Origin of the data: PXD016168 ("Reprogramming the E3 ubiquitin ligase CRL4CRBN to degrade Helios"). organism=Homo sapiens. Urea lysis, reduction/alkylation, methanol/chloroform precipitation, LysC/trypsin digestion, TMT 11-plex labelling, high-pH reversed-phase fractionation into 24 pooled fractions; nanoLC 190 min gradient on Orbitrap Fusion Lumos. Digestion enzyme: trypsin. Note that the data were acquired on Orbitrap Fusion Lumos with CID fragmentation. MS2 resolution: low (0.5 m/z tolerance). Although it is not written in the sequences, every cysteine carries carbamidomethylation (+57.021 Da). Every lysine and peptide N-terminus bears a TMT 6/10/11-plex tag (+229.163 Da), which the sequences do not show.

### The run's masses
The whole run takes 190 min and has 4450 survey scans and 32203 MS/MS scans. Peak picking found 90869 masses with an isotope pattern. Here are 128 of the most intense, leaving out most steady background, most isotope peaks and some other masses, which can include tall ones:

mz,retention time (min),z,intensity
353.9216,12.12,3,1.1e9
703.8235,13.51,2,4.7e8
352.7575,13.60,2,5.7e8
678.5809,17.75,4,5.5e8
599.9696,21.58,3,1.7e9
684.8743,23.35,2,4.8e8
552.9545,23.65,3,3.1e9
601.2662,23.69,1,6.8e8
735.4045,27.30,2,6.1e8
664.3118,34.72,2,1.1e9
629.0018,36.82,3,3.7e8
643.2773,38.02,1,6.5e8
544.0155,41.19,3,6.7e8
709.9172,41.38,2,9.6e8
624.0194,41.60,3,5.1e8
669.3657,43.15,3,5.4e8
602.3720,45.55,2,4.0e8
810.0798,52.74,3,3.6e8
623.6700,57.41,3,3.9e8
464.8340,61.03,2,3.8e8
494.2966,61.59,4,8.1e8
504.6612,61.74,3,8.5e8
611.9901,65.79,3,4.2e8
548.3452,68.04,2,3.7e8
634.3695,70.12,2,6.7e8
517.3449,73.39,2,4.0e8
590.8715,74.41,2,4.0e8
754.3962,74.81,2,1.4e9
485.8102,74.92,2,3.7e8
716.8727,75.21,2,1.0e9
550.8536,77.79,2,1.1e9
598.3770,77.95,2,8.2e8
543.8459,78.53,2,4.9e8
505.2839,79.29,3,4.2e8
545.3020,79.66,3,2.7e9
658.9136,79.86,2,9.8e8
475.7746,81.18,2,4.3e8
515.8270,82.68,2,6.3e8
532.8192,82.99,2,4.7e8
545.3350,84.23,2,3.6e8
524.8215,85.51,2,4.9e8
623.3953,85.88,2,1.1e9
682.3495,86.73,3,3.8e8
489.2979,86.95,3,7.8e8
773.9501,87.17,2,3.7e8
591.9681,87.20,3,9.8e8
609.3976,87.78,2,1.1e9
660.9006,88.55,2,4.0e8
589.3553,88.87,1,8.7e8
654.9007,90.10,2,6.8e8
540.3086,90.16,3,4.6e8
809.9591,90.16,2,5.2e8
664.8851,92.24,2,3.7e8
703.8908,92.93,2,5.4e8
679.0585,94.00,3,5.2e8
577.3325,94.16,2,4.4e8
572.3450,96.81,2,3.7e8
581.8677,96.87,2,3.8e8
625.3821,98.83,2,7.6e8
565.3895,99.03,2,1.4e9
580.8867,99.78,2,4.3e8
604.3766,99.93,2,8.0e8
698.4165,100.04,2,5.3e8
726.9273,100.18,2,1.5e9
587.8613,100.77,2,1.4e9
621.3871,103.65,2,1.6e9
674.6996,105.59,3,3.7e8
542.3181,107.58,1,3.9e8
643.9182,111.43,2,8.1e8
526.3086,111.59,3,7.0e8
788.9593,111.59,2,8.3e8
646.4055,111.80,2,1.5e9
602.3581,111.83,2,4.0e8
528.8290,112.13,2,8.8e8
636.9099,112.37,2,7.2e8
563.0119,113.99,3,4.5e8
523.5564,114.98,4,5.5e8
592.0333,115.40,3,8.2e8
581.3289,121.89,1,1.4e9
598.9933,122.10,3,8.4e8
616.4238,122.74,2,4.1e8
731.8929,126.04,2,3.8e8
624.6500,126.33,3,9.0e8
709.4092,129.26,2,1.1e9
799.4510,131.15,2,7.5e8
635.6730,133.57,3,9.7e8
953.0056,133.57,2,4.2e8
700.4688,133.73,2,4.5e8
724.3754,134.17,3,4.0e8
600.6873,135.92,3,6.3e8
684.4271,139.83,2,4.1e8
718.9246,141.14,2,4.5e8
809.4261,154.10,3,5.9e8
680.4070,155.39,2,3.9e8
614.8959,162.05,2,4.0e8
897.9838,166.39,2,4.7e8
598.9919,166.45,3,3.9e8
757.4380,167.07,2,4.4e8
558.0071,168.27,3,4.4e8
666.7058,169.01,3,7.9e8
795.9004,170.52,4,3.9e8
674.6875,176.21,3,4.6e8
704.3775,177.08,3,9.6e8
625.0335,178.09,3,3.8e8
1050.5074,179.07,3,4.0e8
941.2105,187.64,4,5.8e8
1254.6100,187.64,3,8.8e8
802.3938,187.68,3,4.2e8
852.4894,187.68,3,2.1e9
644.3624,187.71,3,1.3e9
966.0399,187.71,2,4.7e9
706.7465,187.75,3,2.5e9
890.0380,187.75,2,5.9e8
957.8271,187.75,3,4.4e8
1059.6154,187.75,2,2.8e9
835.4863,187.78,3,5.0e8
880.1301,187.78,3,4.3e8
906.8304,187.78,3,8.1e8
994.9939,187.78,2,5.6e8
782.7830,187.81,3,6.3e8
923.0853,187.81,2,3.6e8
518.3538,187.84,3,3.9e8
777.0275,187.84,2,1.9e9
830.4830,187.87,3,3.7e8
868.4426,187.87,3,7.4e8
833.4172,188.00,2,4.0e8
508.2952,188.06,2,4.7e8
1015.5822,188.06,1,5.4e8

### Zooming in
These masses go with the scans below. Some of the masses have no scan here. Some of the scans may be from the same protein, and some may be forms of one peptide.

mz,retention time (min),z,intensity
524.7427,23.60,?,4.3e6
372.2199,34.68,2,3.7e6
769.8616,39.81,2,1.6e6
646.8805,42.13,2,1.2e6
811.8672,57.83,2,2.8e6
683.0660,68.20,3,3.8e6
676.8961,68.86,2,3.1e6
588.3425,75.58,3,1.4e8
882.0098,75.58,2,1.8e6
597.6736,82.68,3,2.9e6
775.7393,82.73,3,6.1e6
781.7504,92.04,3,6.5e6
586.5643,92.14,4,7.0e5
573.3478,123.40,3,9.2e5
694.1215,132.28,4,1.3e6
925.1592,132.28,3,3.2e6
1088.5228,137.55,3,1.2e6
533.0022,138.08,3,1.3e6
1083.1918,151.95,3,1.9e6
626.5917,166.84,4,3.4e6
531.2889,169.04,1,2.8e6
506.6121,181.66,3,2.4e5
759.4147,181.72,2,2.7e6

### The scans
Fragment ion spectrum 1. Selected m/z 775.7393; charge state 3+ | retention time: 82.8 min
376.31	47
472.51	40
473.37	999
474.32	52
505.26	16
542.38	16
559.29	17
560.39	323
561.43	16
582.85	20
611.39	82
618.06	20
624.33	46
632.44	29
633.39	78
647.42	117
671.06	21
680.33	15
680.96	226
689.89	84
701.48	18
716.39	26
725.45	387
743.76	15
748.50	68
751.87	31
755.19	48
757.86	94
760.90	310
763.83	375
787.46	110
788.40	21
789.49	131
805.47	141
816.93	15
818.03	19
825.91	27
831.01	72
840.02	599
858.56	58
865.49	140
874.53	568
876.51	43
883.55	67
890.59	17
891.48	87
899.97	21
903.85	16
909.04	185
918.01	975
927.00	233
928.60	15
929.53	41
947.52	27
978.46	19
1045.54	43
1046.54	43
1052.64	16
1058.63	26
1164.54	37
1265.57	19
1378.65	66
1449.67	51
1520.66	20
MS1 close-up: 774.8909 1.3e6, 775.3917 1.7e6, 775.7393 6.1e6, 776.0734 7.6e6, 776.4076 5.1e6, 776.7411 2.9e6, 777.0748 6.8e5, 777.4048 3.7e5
Call: DSSLCVSGETLAAGTSSPK (99%)
Peak annotations: 376.31 -> y_1 | 473.37 -> y_2 | 560.39 -> y_3 | 647.42 -> y_4 | 748.50 -> y_5 | 805.47 -> y_6 | 876.51 -> y_7 | 632.44 -> b_4 | 891.48 -> b_6 | 978.46 -> b_7 | 1164.54 -> b_9 | 582.85 -> b_9^2 | 1265.57 -> b_10 | 633.39 -> b_10^2 | 1378.65 -> b_11 | 689.89 -> b_11^2 | 1449.67 -> b_12 | 725.45 -> b_12^2 | 1520.66 -> b_13 | 760.90 -> b_13^2 | 789.49 -> b_14^2 | 840.02 -> b_15^2 | 883.55 -> b_16^2 | 927.00 -> b_17^2 | 787.46 -> y_6-H2O | 858.56 -> y_7-H2O | 929.53 -> y_8-H2O | 624.33 -> b_10-H2O^2 | 680.96 -> b_11-H2O^2 | 716.39 -> b_12-H2O^2 | 751.87 -> b_13-H2O^2 | 831.01 -> b_15-H2O^2 | 874.53 -> b_16-H2O^2 | 918.01 -> b_17-H2O^2 | 561.43 -> y_3 13C | 788.40 -> y_6-H2O 13C

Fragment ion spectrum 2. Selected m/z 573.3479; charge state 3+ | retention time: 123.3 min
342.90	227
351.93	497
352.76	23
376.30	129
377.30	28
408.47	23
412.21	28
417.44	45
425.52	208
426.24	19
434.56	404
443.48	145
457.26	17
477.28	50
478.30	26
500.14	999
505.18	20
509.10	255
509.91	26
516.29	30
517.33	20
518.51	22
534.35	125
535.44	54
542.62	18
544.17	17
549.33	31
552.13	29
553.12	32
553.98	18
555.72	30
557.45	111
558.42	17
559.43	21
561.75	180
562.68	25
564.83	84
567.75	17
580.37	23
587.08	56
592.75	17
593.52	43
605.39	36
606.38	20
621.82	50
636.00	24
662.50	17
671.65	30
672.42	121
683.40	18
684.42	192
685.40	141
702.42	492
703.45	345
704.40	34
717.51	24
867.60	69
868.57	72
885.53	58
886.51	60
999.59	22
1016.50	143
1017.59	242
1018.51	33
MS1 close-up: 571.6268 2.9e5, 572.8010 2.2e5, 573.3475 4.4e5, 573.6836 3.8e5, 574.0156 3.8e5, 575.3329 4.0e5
Call: NIILTTMPAGTK (99%)
Peak annotations: 376.30 -> y_1 | 477.28 -> y_2 | 534.35 -> y_3 | 605.39 -> y_4 | 702.42 -> y_5 | 351.93 -> y_5^2 | 417.44 -> y_6^2 | 518.51 -> y_8^2 | 457.26 -> b_2 | 885.53 -> b_6 | 443.48 -> b_6^2 | 1016.50 -> b_7 | 557.45 -> b_8^2 | 516.29 -> y_3-H2O | 684.42 -> y_5-H2O | 1017.59 -> y_8-H2O | 868.57 -> b_6-NH3 | 434.56 -> b_6-H2O^2 | 999.59 -> b_7-NH3 | 377.30 -> y_1 13C | 535.44 -> y_3 13C

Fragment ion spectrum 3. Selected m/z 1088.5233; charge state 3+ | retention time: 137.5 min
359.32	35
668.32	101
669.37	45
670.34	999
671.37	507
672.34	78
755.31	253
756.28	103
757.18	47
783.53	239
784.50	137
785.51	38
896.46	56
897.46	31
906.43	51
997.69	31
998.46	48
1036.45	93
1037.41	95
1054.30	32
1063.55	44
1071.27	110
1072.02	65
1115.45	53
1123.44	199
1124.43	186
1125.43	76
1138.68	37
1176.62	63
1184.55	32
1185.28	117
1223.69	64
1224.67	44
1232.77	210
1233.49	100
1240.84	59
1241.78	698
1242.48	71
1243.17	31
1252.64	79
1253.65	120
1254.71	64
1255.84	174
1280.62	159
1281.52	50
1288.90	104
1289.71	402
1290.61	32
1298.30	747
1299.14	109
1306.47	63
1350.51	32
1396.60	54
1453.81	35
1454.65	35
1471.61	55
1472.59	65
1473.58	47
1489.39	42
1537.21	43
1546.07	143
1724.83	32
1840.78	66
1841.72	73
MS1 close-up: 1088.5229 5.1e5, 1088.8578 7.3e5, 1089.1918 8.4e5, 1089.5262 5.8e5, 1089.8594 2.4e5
Call: CYDSPPSSPEM[+15.9949]NNSSINNQLLPVDAIR (90%)
Peak annotations: 359.32 -> y_3 | 670.34 -> y_6 | 783.53 -> y_7 | 896.46 -> y_8 | 1138.68 -> y_10 | 1252.64 -> y_11 | 1071.27 -> y_19^2 | 668.32 -> b_3 | 755.31 -> b_4 | 1036.45 -> b_7 | 1123.44 -> b_8 | 1724.83 -> b_13 | 906.43 -> b_14^2 | 1063.55 -> b_17^2 | 1184.55 -> b_19^2 | 1289.71 -> y_24-H2O^2 | 669.37 -> b_3 13C | 671.37 -> y_6 13C | 756.28 -> b_4 13C | 784.50 -> y_7 13C

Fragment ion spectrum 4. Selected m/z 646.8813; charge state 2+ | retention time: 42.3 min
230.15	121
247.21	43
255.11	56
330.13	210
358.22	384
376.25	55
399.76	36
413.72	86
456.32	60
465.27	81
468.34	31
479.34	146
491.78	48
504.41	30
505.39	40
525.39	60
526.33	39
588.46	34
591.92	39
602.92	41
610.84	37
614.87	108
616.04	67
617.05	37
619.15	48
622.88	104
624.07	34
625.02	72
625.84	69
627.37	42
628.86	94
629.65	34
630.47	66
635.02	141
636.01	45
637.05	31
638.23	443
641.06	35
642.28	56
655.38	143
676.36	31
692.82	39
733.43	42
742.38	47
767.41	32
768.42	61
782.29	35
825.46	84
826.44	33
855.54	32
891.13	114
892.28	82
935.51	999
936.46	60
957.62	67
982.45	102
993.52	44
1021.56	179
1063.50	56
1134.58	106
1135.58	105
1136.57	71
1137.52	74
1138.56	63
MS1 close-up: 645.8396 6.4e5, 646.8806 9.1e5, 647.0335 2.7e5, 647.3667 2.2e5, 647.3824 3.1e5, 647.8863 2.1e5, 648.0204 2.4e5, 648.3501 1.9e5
Call: QPAELGPVPR (99%)
Peak annotations: 525.39 -> y_5 | 767.41 -> y_7 | 935.51 -> y_9 | 358.22 -> b_1 | 526.33 -> b_3 | 655.38 -> b_4 | 768.42 -> b_5 | 825.46 -> b_6 | 1021.56 -> b_8 | 255.11 -> y_2-NH3 | 330.13 -> a_1 | 627.37 -> a_4 | 826.44 -> b_6 13C | 936.46 -> y_9 13C

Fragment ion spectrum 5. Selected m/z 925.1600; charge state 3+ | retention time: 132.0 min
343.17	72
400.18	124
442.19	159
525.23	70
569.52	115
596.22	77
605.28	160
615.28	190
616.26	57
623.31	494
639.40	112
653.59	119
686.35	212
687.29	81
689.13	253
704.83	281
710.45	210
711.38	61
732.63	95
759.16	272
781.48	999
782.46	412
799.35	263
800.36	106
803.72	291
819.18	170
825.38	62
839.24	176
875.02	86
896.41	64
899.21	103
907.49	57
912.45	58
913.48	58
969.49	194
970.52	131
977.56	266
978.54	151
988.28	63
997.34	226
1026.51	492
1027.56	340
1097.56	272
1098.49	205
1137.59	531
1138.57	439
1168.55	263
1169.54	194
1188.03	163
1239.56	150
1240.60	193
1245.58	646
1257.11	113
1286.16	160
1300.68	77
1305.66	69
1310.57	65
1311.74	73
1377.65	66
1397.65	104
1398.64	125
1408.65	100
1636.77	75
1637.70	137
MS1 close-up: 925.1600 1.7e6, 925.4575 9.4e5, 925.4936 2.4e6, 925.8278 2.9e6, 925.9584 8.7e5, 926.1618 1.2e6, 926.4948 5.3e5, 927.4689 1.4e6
Call: GLPAAAAPVCPAASAAAAGGILASEHSR (99%)
Peak annotations: 615.28 -> y_5 | 686.35 -> y_6 | 799.35 -> y_7 | 912.45 -> y_8 | 969.49 -> y_9 | 1026.51 -> y_10 | 1097.56 -> y_11 | 1168.55 -> y_12 | 1239.56 -> y_13 | 1310.57 -> y_14 | 1397.65 -> y_15 | 1636.77 -> y_18 | 819.18 -> y_18^2 | 899.21 -> y_19^2 | 997.34 -> y_21^2 | 639.40 -> b_5 | 710.45 -> b_6 | 781.48 -> b_7 | 977.56 -> b_9 | 1137.59 -> b_10 | 569.52 -> b_10^2 | 1305.66 -> b_12 | 653.59 -> b_12^2 | 732.63 -> b_14^2 | 803.72 -> b_16^2 | 839.24 -> b_17^2 | 1257.11 -> b_26^2 | 1300.68 -> b_27^2 | 400.18 -> b_2 or y_7^2 | 1188.03 -> b_25^2 or y_26^2 | 616.26 -> y_5 13C | 687.29 -> y_6 13C | 711.38 -> b_6 13C | 782.46 -> b_7 13C | 800.36 -> y_7 13C | 970.52 -> y_9 13C | 978.54 -> b_9 13C | 1027.56 -> y_10 13C | 1098.49 -> y_11 13C | 1138.57 -> b_10 13C | 1169.54 -> y_12 13C

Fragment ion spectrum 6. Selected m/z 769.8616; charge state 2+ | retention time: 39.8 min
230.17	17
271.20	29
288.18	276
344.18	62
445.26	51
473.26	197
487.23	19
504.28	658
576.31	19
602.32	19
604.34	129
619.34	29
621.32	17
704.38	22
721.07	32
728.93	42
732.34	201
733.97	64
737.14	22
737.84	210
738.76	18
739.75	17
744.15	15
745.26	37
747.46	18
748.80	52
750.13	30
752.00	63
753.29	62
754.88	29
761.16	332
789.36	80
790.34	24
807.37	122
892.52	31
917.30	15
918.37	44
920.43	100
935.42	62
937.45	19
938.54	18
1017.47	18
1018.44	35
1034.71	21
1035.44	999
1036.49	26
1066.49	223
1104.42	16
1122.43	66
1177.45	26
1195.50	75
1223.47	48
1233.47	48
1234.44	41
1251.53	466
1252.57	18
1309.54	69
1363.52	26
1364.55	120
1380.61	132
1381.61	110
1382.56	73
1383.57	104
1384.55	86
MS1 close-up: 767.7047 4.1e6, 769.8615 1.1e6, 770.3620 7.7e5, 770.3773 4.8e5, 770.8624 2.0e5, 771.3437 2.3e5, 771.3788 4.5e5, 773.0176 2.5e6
Call: NEMQGMDSELR (99%)
Peak annotations: 288.18 -> y_2 | 504.28 -> y_4 | 619.34 -> y_5 | 807.37 -> y_7 | 935.42 -> y_8 | 1066.49 -> y_9 | 1195.50 -> y_10 | 344.18 -> b_1 | 473.26 -> b_2 | 604.34 -> b_3 | 732.34 -> b_4 | 789.36 -> b_5 | 920.43 -> b_6 | 1035.44 -> b_7 | 1122.43 -> b_8 | 1251.53 -> b_9 | 1364.55 -> b_10 | 271.20 -> y_2-NH3 | 918.37 -> y_8-NH3 | 1177.45 -> y_10-H2O | 1017.47 -> b_7-H2O | 1018.44 -> b_7-NH3 | 1104.42 -> b_8-H2O | 1233.47 -> b_9-H2O | 445.26 -> a_2 | 576.31 -> a_3 | 704.38 -> a_4 | 1223.47 -> a_9 | 761.16 -> prec-H2O^2 | 1036.49 -> b_7 13C | 1252.57 -> b_9 13C

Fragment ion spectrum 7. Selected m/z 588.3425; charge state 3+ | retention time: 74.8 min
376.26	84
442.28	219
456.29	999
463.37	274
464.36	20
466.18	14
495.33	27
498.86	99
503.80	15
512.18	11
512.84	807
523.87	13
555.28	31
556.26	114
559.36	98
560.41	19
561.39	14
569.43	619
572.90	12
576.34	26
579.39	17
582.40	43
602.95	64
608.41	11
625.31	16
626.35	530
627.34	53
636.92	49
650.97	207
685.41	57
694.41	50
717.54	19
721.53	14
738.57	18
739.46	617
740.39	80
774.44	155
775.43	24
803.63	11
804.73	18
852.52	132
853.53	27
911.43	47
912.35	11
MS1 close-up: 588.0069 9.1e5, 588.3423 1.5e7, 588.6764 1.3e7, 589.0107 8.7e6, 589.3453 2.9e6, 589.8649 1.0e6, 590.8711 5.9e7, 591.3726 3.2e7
Call: ITDSAGHILYSK (99%)
Peak annotations: 376.26 -> y_1 | 463.37 -> y_2 | 626.35 -> y_3 | 739.46 -> y_4 | 852.52 -> y_5 | 495.33 -> y_6^2 | 602.95 -> y_9^2 | 774.44 -> b_6 | 911.43 -> b_7 | 456.29 -> b_7^2 | 512.84 -> b_8^2 | 569.43 -> b_9^2 | 650.97 -> b_10^2 | 694.41 -> b_11^2 | 685.41 -> b_11-H2O^2 | 559.36 -> b_3 or y_8^2 | 582.40 -> prec-H2O^3 | 464.36 -> y_2 13C | 627.34 -> y_3 13C | 740.39 -> y_4 13C | 775.43 -> b_6 13C | 853.53 -> y_5 13C | 912.35 -> b_7 13C

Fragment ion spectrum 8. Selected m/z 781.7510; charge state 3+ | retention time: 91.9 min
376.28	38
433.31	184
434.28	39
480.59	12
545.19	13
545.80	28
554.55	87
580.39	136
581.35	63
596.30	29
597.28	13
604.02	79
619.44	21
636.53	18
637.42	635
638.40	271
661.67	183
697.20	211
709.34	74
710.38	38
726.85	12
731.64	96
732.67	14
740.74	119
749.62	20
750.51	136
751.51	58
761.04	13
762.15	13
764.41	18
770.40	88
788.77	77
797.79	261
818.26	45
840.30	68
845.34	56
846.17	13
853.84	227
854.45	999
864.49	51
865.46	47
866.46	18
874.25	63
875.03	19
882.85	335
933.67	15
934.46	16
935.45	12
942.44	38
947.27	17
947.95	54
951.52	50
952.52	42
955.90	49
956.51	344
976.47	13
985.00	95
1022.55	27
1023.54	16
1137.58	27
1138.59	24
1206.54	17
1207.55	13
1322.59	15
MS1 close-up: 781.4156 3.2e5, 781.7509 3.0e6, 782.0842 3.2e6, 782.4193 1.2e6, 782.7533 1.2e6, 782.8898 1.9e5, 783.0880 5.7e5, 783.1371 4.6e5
Call: NHDLPATEVDASNIGFGK (99%)
Peak annotations: 376.28 -> y_1 | 433.31 -> y_2 | 580.39 -> y_3 | 637.42 -> y_4 | 750.51 -> y_5 | 864.49 -> y_6 | 951.52 -> y_7 | 1022.55 -> y_8 | 1137.58 -> y_9 | 596.30 -> b_3 | 709.34 -> b_4 | 554.55 -> b_8^2 | 604.02 -> b_9^2 | 697.20 -> b_11^2 | 740.74 -> b_12^2 | 797.79 -> b_13^2 | 853.84 -> b_14^2 | 882.85 -> b_15^2 | 731.64 -> b_12-H2O^2 | 661.67 -> b_10^2 or y_17-H2O^3 | 434.28 -> y_2 13C | 581.35 -> y_3 13C | 597.28 -> b_3 13C | 638.40 -> y_4 13C | 710.38 -> b_4 13C | 751.51 -> y_5 13C | 1023.54 -> y_8 13C | 1138.59 -> y_9 13C

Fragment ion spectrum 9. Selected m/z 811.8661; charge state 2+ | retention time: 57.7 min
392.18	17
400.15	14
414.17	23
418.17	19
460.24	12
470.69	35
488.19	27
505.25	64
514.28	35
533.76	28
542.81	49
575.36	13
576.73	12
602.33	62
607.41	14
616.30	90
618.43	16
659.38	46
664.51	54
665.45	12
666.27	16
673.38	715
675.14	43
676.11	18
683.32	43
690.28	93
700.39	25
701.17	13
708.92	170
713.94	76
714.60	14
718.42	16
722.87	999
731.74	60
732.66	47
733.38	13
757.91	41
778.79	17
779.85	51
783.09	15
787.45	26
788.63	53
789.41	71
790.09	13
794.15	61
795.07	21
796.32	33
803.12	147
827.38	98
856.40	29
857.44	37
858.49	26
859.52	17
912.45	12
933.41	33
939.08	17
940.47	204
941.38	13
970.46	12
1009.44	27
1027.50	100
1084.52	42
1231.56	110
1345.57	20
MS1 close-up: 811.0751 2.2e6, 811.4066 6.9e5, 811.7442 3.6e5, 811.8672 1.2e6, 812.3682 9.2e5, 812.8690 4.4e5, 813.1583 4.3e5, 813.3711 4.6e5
Call: NACDHLSGFNVC (99%)
Peak annotations: 392.18 -> y_3 | 683.32 -> y_6 | 796.32 -> y_7 | 933.41 -> y_8 | 690.28 -> b_4 | 827.38 -> b_5 | 940.47 -> b_6 | 1027.50 -> b_7 | 514.28 -> b_7^2 | 1084.52 -> b_8 | 542.81 -> b_8^2 | 1231.56 -> b_9 | 616.30 -> b_9^2 | 722.87 -> b_11^2 | 1009.44 -> b_7-H2O | 673.38 -> b_10^2 or b_4-NH3 | 803.12 -> prec-H2O^2 | 941.38 -> b_6 13C

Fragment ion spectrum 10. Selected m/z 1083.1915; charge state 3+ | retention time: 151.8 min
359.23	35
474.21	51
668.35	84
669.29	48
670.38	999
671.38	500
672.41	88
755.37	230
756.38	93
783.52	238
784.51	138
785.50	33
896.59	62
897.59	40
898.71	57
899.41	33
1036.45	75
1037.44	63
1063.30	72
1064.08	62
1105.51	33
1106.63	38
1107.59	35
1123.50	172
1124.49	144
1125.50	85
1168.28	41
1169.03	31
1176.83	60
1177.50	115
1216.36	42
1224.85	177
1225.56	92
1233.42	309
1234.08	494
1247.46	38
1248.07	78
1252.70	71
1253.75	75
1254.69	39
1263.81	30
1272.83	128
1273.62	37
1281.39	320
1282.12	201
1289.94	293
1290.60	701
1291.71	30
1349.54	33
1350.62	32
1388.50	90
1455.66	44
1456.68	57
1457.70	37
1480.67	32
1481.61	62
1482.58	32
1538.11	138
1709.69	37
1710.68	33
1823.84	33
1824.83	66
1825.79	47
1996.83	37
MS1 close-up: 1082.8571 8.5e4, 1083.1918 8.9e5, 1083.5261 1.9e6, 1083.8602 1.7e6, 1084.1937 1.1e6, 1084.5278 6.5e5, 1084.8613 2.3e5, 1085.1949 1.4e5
Against scan 3, the neutral mass is about 16.00 Da lighter. Shared peaks include that scan's b_4, b_7, b_8, y_3, y_6, y_7, y_8 and y_11. Moved by the same mass, divided by the ion's charge: scan 3's b_14^2 to 898.71, b_19^2 to 1176.83, y_19^2 to 1063.30.
Call: CYDSPPSSPEMNNSSINNQLLPVDAIR (90%)
Peak annotations: 359.23 -> y_3 | 474.21 -> y_4 | 670.38 -> y_6 | 783.52 -> y_7 | 896.59 -> y_8 | 1252.70 -> y_11 | 1063.30 -> y_19^2 | 1106.63 -> y_20^2 | 1290.60 -> y_24^2 | 668.35 -> b_3 | 755.37 -> b_4 | 1036.45 -> b_7 | 1123.50 -> b_8 | 1349.54 -> b_10 | 1480.67 -> b_11 | 898.71 -> b_14^2 | 1176.83 -> b_19^2 | 1233.42 -> b_20^2 | 1289.94 -> b_21^2 | 1105.51 -> b_8-H2O | 1282.12 -> y_24-NH3^2 or y_24-H2O^2 | 669.29 -> b_3 13C | 671.38 -> y_6 13C | 756.38 -> b_4 13C | 784.51 -> y_7 13C | 897.59 -> y_8 13C | 1037.44 -> b_7 13C | 1124.49 -> b_8 13C | 1350.62 -> b_10 13C

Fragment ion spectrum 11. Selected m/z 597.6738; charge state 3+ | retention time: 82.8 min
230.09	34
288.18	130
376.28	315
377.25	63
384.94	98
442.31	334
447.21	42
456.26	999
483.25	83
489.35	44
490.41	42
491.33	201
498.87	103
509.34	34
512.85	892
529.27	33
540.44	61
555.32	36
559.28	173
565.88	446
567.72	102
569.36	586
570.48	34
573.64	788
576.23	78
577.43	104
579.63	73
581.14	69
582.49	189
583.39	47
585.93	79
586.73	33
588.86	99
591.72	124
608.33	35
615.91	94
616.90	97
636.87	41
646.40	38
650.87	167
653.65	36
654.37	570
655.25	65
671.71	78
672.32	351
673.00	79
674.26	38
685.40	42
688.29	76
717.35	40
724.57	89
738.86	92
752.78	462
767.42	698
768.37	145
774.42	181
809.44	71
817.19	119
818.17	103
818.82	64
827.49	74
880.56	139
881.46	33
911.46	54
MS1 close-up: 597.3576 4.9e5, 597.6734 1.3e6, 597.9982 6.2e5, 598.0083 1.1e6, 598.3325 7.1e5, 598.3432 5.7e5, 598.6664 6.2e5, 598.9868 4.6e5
Against scan 7, the neutral mass is about 27.99 Da heavier. Recurring here: that scan's b_6, b_7, b_7^2, b_8^2, b_9^2, b_10^2 and y_1. Moved by the same mass, divided by the ion's charge: scan 7's y_2 to 491.33, y_3 to 654.37, y_4 to 767.42, y_5 to 880.56, y_6^2 to 509.34.
Call: ITDSAGHILYS[+27.9949]K (90%)
Peak annotations: 376.28 -> y_1 | 491.33 -> y_2 | 654.37 -> y_3 | 767.42 -> y_4 | 880.56 -> y_5 | 509.34 -> y_6^2 | 573.64 -> y_8^2 | 616.90 -> y_9^2 | 559.28 -> b_3 | 646.40 -> b_4 | 717.35 -> b_5 | 774.42 -> b_6 | 911.46 -> b_7 | 456.26 -> b_7^2 | 512.85 -> b_8^2 | 569.36 -> b_9^2 | 650.87 -> b_10^2 | 591.72 -> prec-H2O^3 | 377.25 -> y_1 13C | 655.25 -> y_3 13C | 768.37 -> y_4 13C | 881.46 -> y_5 13C

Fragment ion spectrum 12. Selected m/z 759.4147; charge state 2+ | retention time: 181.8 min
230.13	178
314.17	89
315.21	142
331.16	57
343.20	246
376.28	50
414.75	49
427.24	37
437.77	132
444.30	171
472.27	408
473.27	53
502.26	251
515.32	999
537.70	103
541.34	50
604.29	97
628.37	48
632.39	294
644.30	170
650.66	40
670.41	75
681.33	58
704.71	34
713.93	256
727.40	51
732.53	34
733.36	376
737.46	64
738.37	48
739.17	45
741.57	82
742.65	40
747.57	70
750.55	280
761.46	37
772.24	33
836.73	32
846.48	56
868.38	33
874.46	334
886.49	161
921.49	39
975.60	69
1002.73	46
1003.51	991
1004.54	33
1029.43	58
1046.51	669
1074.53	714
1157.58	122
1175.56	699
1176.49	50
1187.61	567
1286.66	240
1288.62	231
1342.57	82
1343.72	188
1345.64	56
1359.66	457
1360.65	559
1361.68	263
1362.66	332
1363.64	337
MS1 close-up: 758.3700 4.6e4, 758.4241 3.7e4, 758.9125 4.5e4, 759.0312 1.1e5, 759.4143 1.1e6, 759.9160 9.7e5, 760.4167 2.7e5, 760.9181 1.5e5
Call: LECELEALVGR (99%)
Peak annotations: 331.16 -> y_3 | 515.32 -> y_5 | 644.30 -> y_6 | 886.49 -> y_8 | 1046.51 -> y_9 | 1175.56 -> y_10 | 343.20 -> b_1 | 472.27 -> b_2 | 632.39 -> b_3 | 761.46 -> b_4 | 874.46 -> b_5 | 1003.51 -> b_6 | 1074.53 -> b_7 | 1187.61 -> b_8 | 1286.66 -> b_9 | 1343.72 -> b_10 | 314.17 -> y_3-NH3 | 427.24 -> y_4-NH3 | 1029.43 -> y_9-NH3 | 1157.58 -> y_10-H2O | 315.21 -> a_1 | 604.29 -> a_3 | 733.36 -> a_4 | 846.48 -> a_5 | 444.30 -> y_4 or a_2 | 750.55 -> prec-H2O^2 | 473.27 -> b_2 13C | 1004.54 -> b_6 13C | 1176.49 -> y_10 13C

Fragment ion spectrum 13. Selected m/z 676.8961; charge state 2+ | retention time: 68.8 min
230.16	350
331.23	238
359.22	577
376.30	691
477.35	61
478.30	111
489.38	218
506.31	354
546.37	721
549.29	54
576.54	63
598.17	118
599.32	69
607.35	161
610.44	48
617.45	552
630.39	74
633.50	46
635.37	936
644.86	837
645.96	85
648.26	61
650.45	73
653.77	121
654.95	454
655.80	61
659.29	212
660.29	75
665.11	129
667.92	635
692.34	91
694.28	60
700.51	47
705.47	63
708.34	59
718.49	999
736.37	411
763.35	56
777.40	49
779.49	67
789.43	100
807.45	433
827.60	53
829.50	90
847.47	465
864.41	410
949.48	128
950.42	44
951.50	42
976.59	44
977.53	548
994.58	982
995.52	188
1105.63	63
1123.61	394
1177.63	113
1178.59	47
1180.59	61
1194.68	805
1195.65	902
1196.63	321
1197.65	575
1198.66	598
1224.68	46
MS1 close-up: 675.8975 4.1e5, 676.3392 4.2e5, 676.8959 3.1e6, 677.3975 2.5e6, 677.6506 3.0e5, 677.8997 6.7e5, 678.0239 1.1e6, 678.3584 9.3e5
Call: EFETAGLK (99%)
Peak annotations: 376.30 -> y_1 | 489.38 -> y_2 | 546.37 -> y_3 | 617.45 -> y_4 | 718.49 -> y_5 | 847.47 -> y_6 | 994.58 -> y_7 | 359.22 -> b_1 | 506.31 -> b_2 | 635.37 -> b_3 | 736.37 -> b_4 | 807.45 -> b_5 | 864.41 -> b_6 | 977.53 -> b_7 | 700.51 -> y_5-H2O | 829.50 -> y_6-H2O | 976.59 -> y_7-H2O | 789.43 -> b_5-H2O | 331.23 -> a_1 | 478.30 -> a_2 | 607.35 -> a_3 | 708.34 -> a_4 | 779.49 -> a_5 | 949.48 -> a_7 | 667.92 -> prec-H2O^2 | 995.52 -> y_7 13C

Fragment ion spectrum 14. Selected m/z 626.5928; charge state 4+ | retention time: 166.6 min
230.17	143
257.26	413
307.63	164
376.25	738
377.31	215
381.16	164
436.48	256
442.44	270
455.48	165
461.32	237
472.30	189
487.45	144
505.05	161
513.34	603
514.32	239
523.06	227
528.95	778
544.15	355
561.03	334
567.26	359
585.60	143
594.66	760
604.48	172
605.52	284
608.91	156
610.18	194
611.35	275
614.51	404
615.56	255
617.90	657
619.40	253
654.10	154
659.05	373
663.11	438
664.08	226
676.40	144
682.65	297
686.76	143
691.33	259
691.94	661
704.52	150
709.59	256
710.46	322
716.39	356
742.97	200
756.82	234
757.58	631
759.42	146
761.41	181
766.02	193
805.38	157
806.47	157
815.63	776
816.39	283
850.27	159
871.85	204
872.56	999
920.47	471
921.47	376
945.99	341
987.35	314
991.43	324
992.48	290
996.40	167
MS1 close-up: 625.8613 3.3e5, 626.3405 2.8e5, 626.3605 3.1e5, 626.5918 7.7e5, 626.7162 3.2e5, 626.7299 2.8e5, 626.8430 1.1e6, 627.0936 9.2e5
Call: EIFGEDAMGHTIVLFTHK (99%)
Peak annotations: 376.25 -> y_1 | 513.34 -> y_2 | 257.26 -> y_2^2 | 614.51 -> y_3 | 761.41 -> y_4 | 663.11 -> y_9^2 | 691.33 -> y_10^2 | 528.95 -> y_12^3 | 850.27 -> y_13^2 | 567.26 -> y_13^3 | 472.30 -> b_2 | 619.40 -> b_3 | 676.40 -> b_4 | 805.38 -> b_5 | 920.47 -> b_6 | 991.43 -> b_7 | 659.05 -> b_10^2 | 709.59 -> b_11^2 | 766.02 -> b_12^2 | 815.63 -> b_13^2 | 756.82 -> y_11^2 or b_12-H2O^2 | 377.31 -> y_1 13C | 514.32 -> y_2 13C

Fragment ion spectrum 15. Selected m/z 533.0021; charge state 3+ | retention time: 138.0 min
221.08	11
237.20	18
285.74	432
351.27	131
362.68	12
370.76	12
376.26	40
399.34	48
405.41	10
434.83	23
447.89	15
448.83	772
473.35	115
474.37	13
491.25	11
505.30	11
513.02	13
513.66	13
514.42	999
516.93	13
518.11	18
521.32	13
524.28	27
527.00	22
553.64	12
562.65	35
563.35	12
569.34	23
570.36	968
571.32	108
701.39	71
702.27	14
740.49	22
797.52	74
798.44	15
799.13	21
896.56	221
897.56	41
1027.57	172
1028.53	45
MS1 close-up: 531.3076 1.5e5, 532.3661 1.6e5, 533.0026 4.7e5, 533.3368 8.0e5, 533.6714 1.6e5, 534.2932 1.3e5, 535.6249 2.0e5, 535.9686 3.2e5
Call: IVQGLGVMPPK (99%)
Peak annotations: 376.26 -> y_1 | 473.35 -> y_2 | 701.39 -> y_4 | 351.27 -> y_4^2 | 740.49 -> b_5 | 797.52 -> b_6 | 399.34 -> b_6^2 | 896.56 -> b_7 | 448.83 -> b_7^2 | 569.34 -> y_9-H2O^2 | 285.74 -> y_3^2 or b_3^2 | 514.42 -> y_8^2 or b_8^2 | 570.36 -> y_3 or b_3 | 1027.57 -> y_8 or b_8 | 527.00 -> prec-H2O^3 | 474.37 -> y_2 13C | 702.27 -> y_4 13C | 798.44 -> b_6 13C | 897.56 -> b_7 13C

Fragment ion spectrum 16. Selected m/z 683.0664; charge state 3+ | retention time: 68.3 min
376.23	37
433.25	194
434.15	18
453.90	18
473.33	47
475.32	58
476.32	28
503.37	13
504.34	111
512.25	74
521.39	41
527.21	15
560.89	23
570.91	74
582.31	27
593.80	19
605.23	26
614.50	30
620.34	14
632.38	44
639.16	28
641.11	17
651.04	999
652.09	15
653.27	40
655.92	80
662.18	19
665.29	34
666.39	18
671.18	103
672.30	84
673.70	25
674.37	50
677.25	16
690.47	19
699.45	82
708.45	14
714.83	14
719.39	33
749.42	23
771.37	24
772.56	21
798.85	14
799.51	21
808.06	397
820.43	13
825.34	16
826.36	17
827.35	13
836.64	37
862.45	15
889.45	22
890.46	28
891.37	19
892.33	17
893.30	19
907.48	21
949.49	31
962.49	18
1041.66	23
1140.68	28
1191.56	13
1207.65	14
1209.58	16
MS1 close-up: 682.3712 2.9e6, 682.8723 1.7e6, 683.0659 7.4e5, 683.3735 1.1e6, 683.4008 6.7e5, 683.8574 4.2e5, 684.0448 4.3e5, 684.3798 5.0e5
Call: QVPVSTTVVSTSQAGK (90%)
Peak annotations: 376.23 -> y_1 | 433.25 -> y_2 | 504.34 -> y_3 | 632.38 -> y_4 | 719.39 -> y_5 | 907.48 -> y_7 | 653.27 -> b_4 | 1041.66 -> b_8 | 521.39 -> b_8^2 | 1140.68 -> b_9 | 570.91 -> b_9^2 | 808.06 -> b_14^2 | 889.45 -> y_7-H2O | 890.46 -> y_7-NH3 | 512.25 -> b_8-H2O^2 | 655.92 -> b_11-H2O^2 | 699.45 -> b_12-H2O^2 | 434.15 -> y_2 13C | 891.37 -> y_7-NH3 13C

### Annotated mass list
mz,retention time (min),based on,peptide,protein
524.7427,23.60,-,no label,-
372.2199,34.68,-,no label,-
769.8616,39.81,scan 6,NEMQGMDSELR,DICER1
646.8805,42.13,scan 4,QPAELGPVPR,PIDD1
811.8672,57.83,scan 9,NACDHLSGFNVC,SF3B6
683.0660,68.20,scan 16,QVPVSTTVVSTSQAGK,NFRKB
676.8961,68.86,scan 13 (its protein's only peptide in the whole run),EFETAGLK,RWDD3 (rests on one peptide)
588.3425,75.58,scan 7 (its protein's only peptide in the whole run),ITDSAGHILYSK,TMED10 (rests on one peptide)
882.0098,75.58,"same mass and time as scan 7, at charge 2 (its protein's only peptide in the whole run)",ITDSAGHILYSK,TMED10 (rests on one peptide)
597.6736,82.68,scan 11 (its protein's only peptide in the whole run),ITDSAGHILYS[+27.9949]K,TMED10 (rests on one peptide)
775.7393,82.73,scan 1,DSSLCVSGETLAAGTSSPK,TMF1
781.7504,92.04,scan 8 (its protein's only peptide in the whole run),NHDLPATEVDASNIGFGK,RNPC3 (rests on one peptide)
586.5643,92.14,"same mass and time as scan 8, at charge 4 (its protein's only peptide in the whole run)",NHDLPATEVDASNIGFGK,RNPC3 (rests on one peptide)
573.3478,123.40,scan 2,NIILTTMPAGTK,NFRKB
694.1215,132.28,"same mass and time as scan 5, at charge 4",GLPAAAAPVCPAASAAAAGGILASEHSR,PIDD1
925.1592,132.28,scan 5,GLPAAAAPVCPAASAAAAGGILASEHSR,PIDD1
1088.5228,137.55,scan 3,CYDSPPSSPEM[+15.9949]NNSSINNQLLPVDAIR,PALS2
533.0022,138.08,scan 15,IVQGLGVMPPK,NFRKB
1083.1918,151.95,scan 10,CYDSPPSSPEMNNSSINNQLLPVDAIR,PALS2
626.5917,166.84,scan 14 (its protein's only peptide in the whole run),EIFGEDAMGHTIVLFTHK,GIMAP2 (rests on one peptide)
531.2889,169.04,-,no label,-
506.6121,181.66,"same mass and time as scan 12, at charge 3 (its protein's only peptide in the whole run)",LECELEALVGR,CEP57 (rests on one peptide)
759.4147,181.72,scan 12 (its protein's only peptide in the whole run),LECELEALVGR,CEP57 (rests on one peptide)

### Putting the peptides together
- Scans 2, 15 and 16: 3 peptides of Nuclear factor related to kappa-B-binding protein (NFRKB, Q6P4R8). These scans cover residues 1090-1100, 1164-1179 and 1220-1231 of its 1299 residues.
- Scans 4 and 5: 2 peptides of PIDD1 alternative open reading frame protein (PIDD1, C0HMD6). These scans cover residues 46-83 of its 171 residues.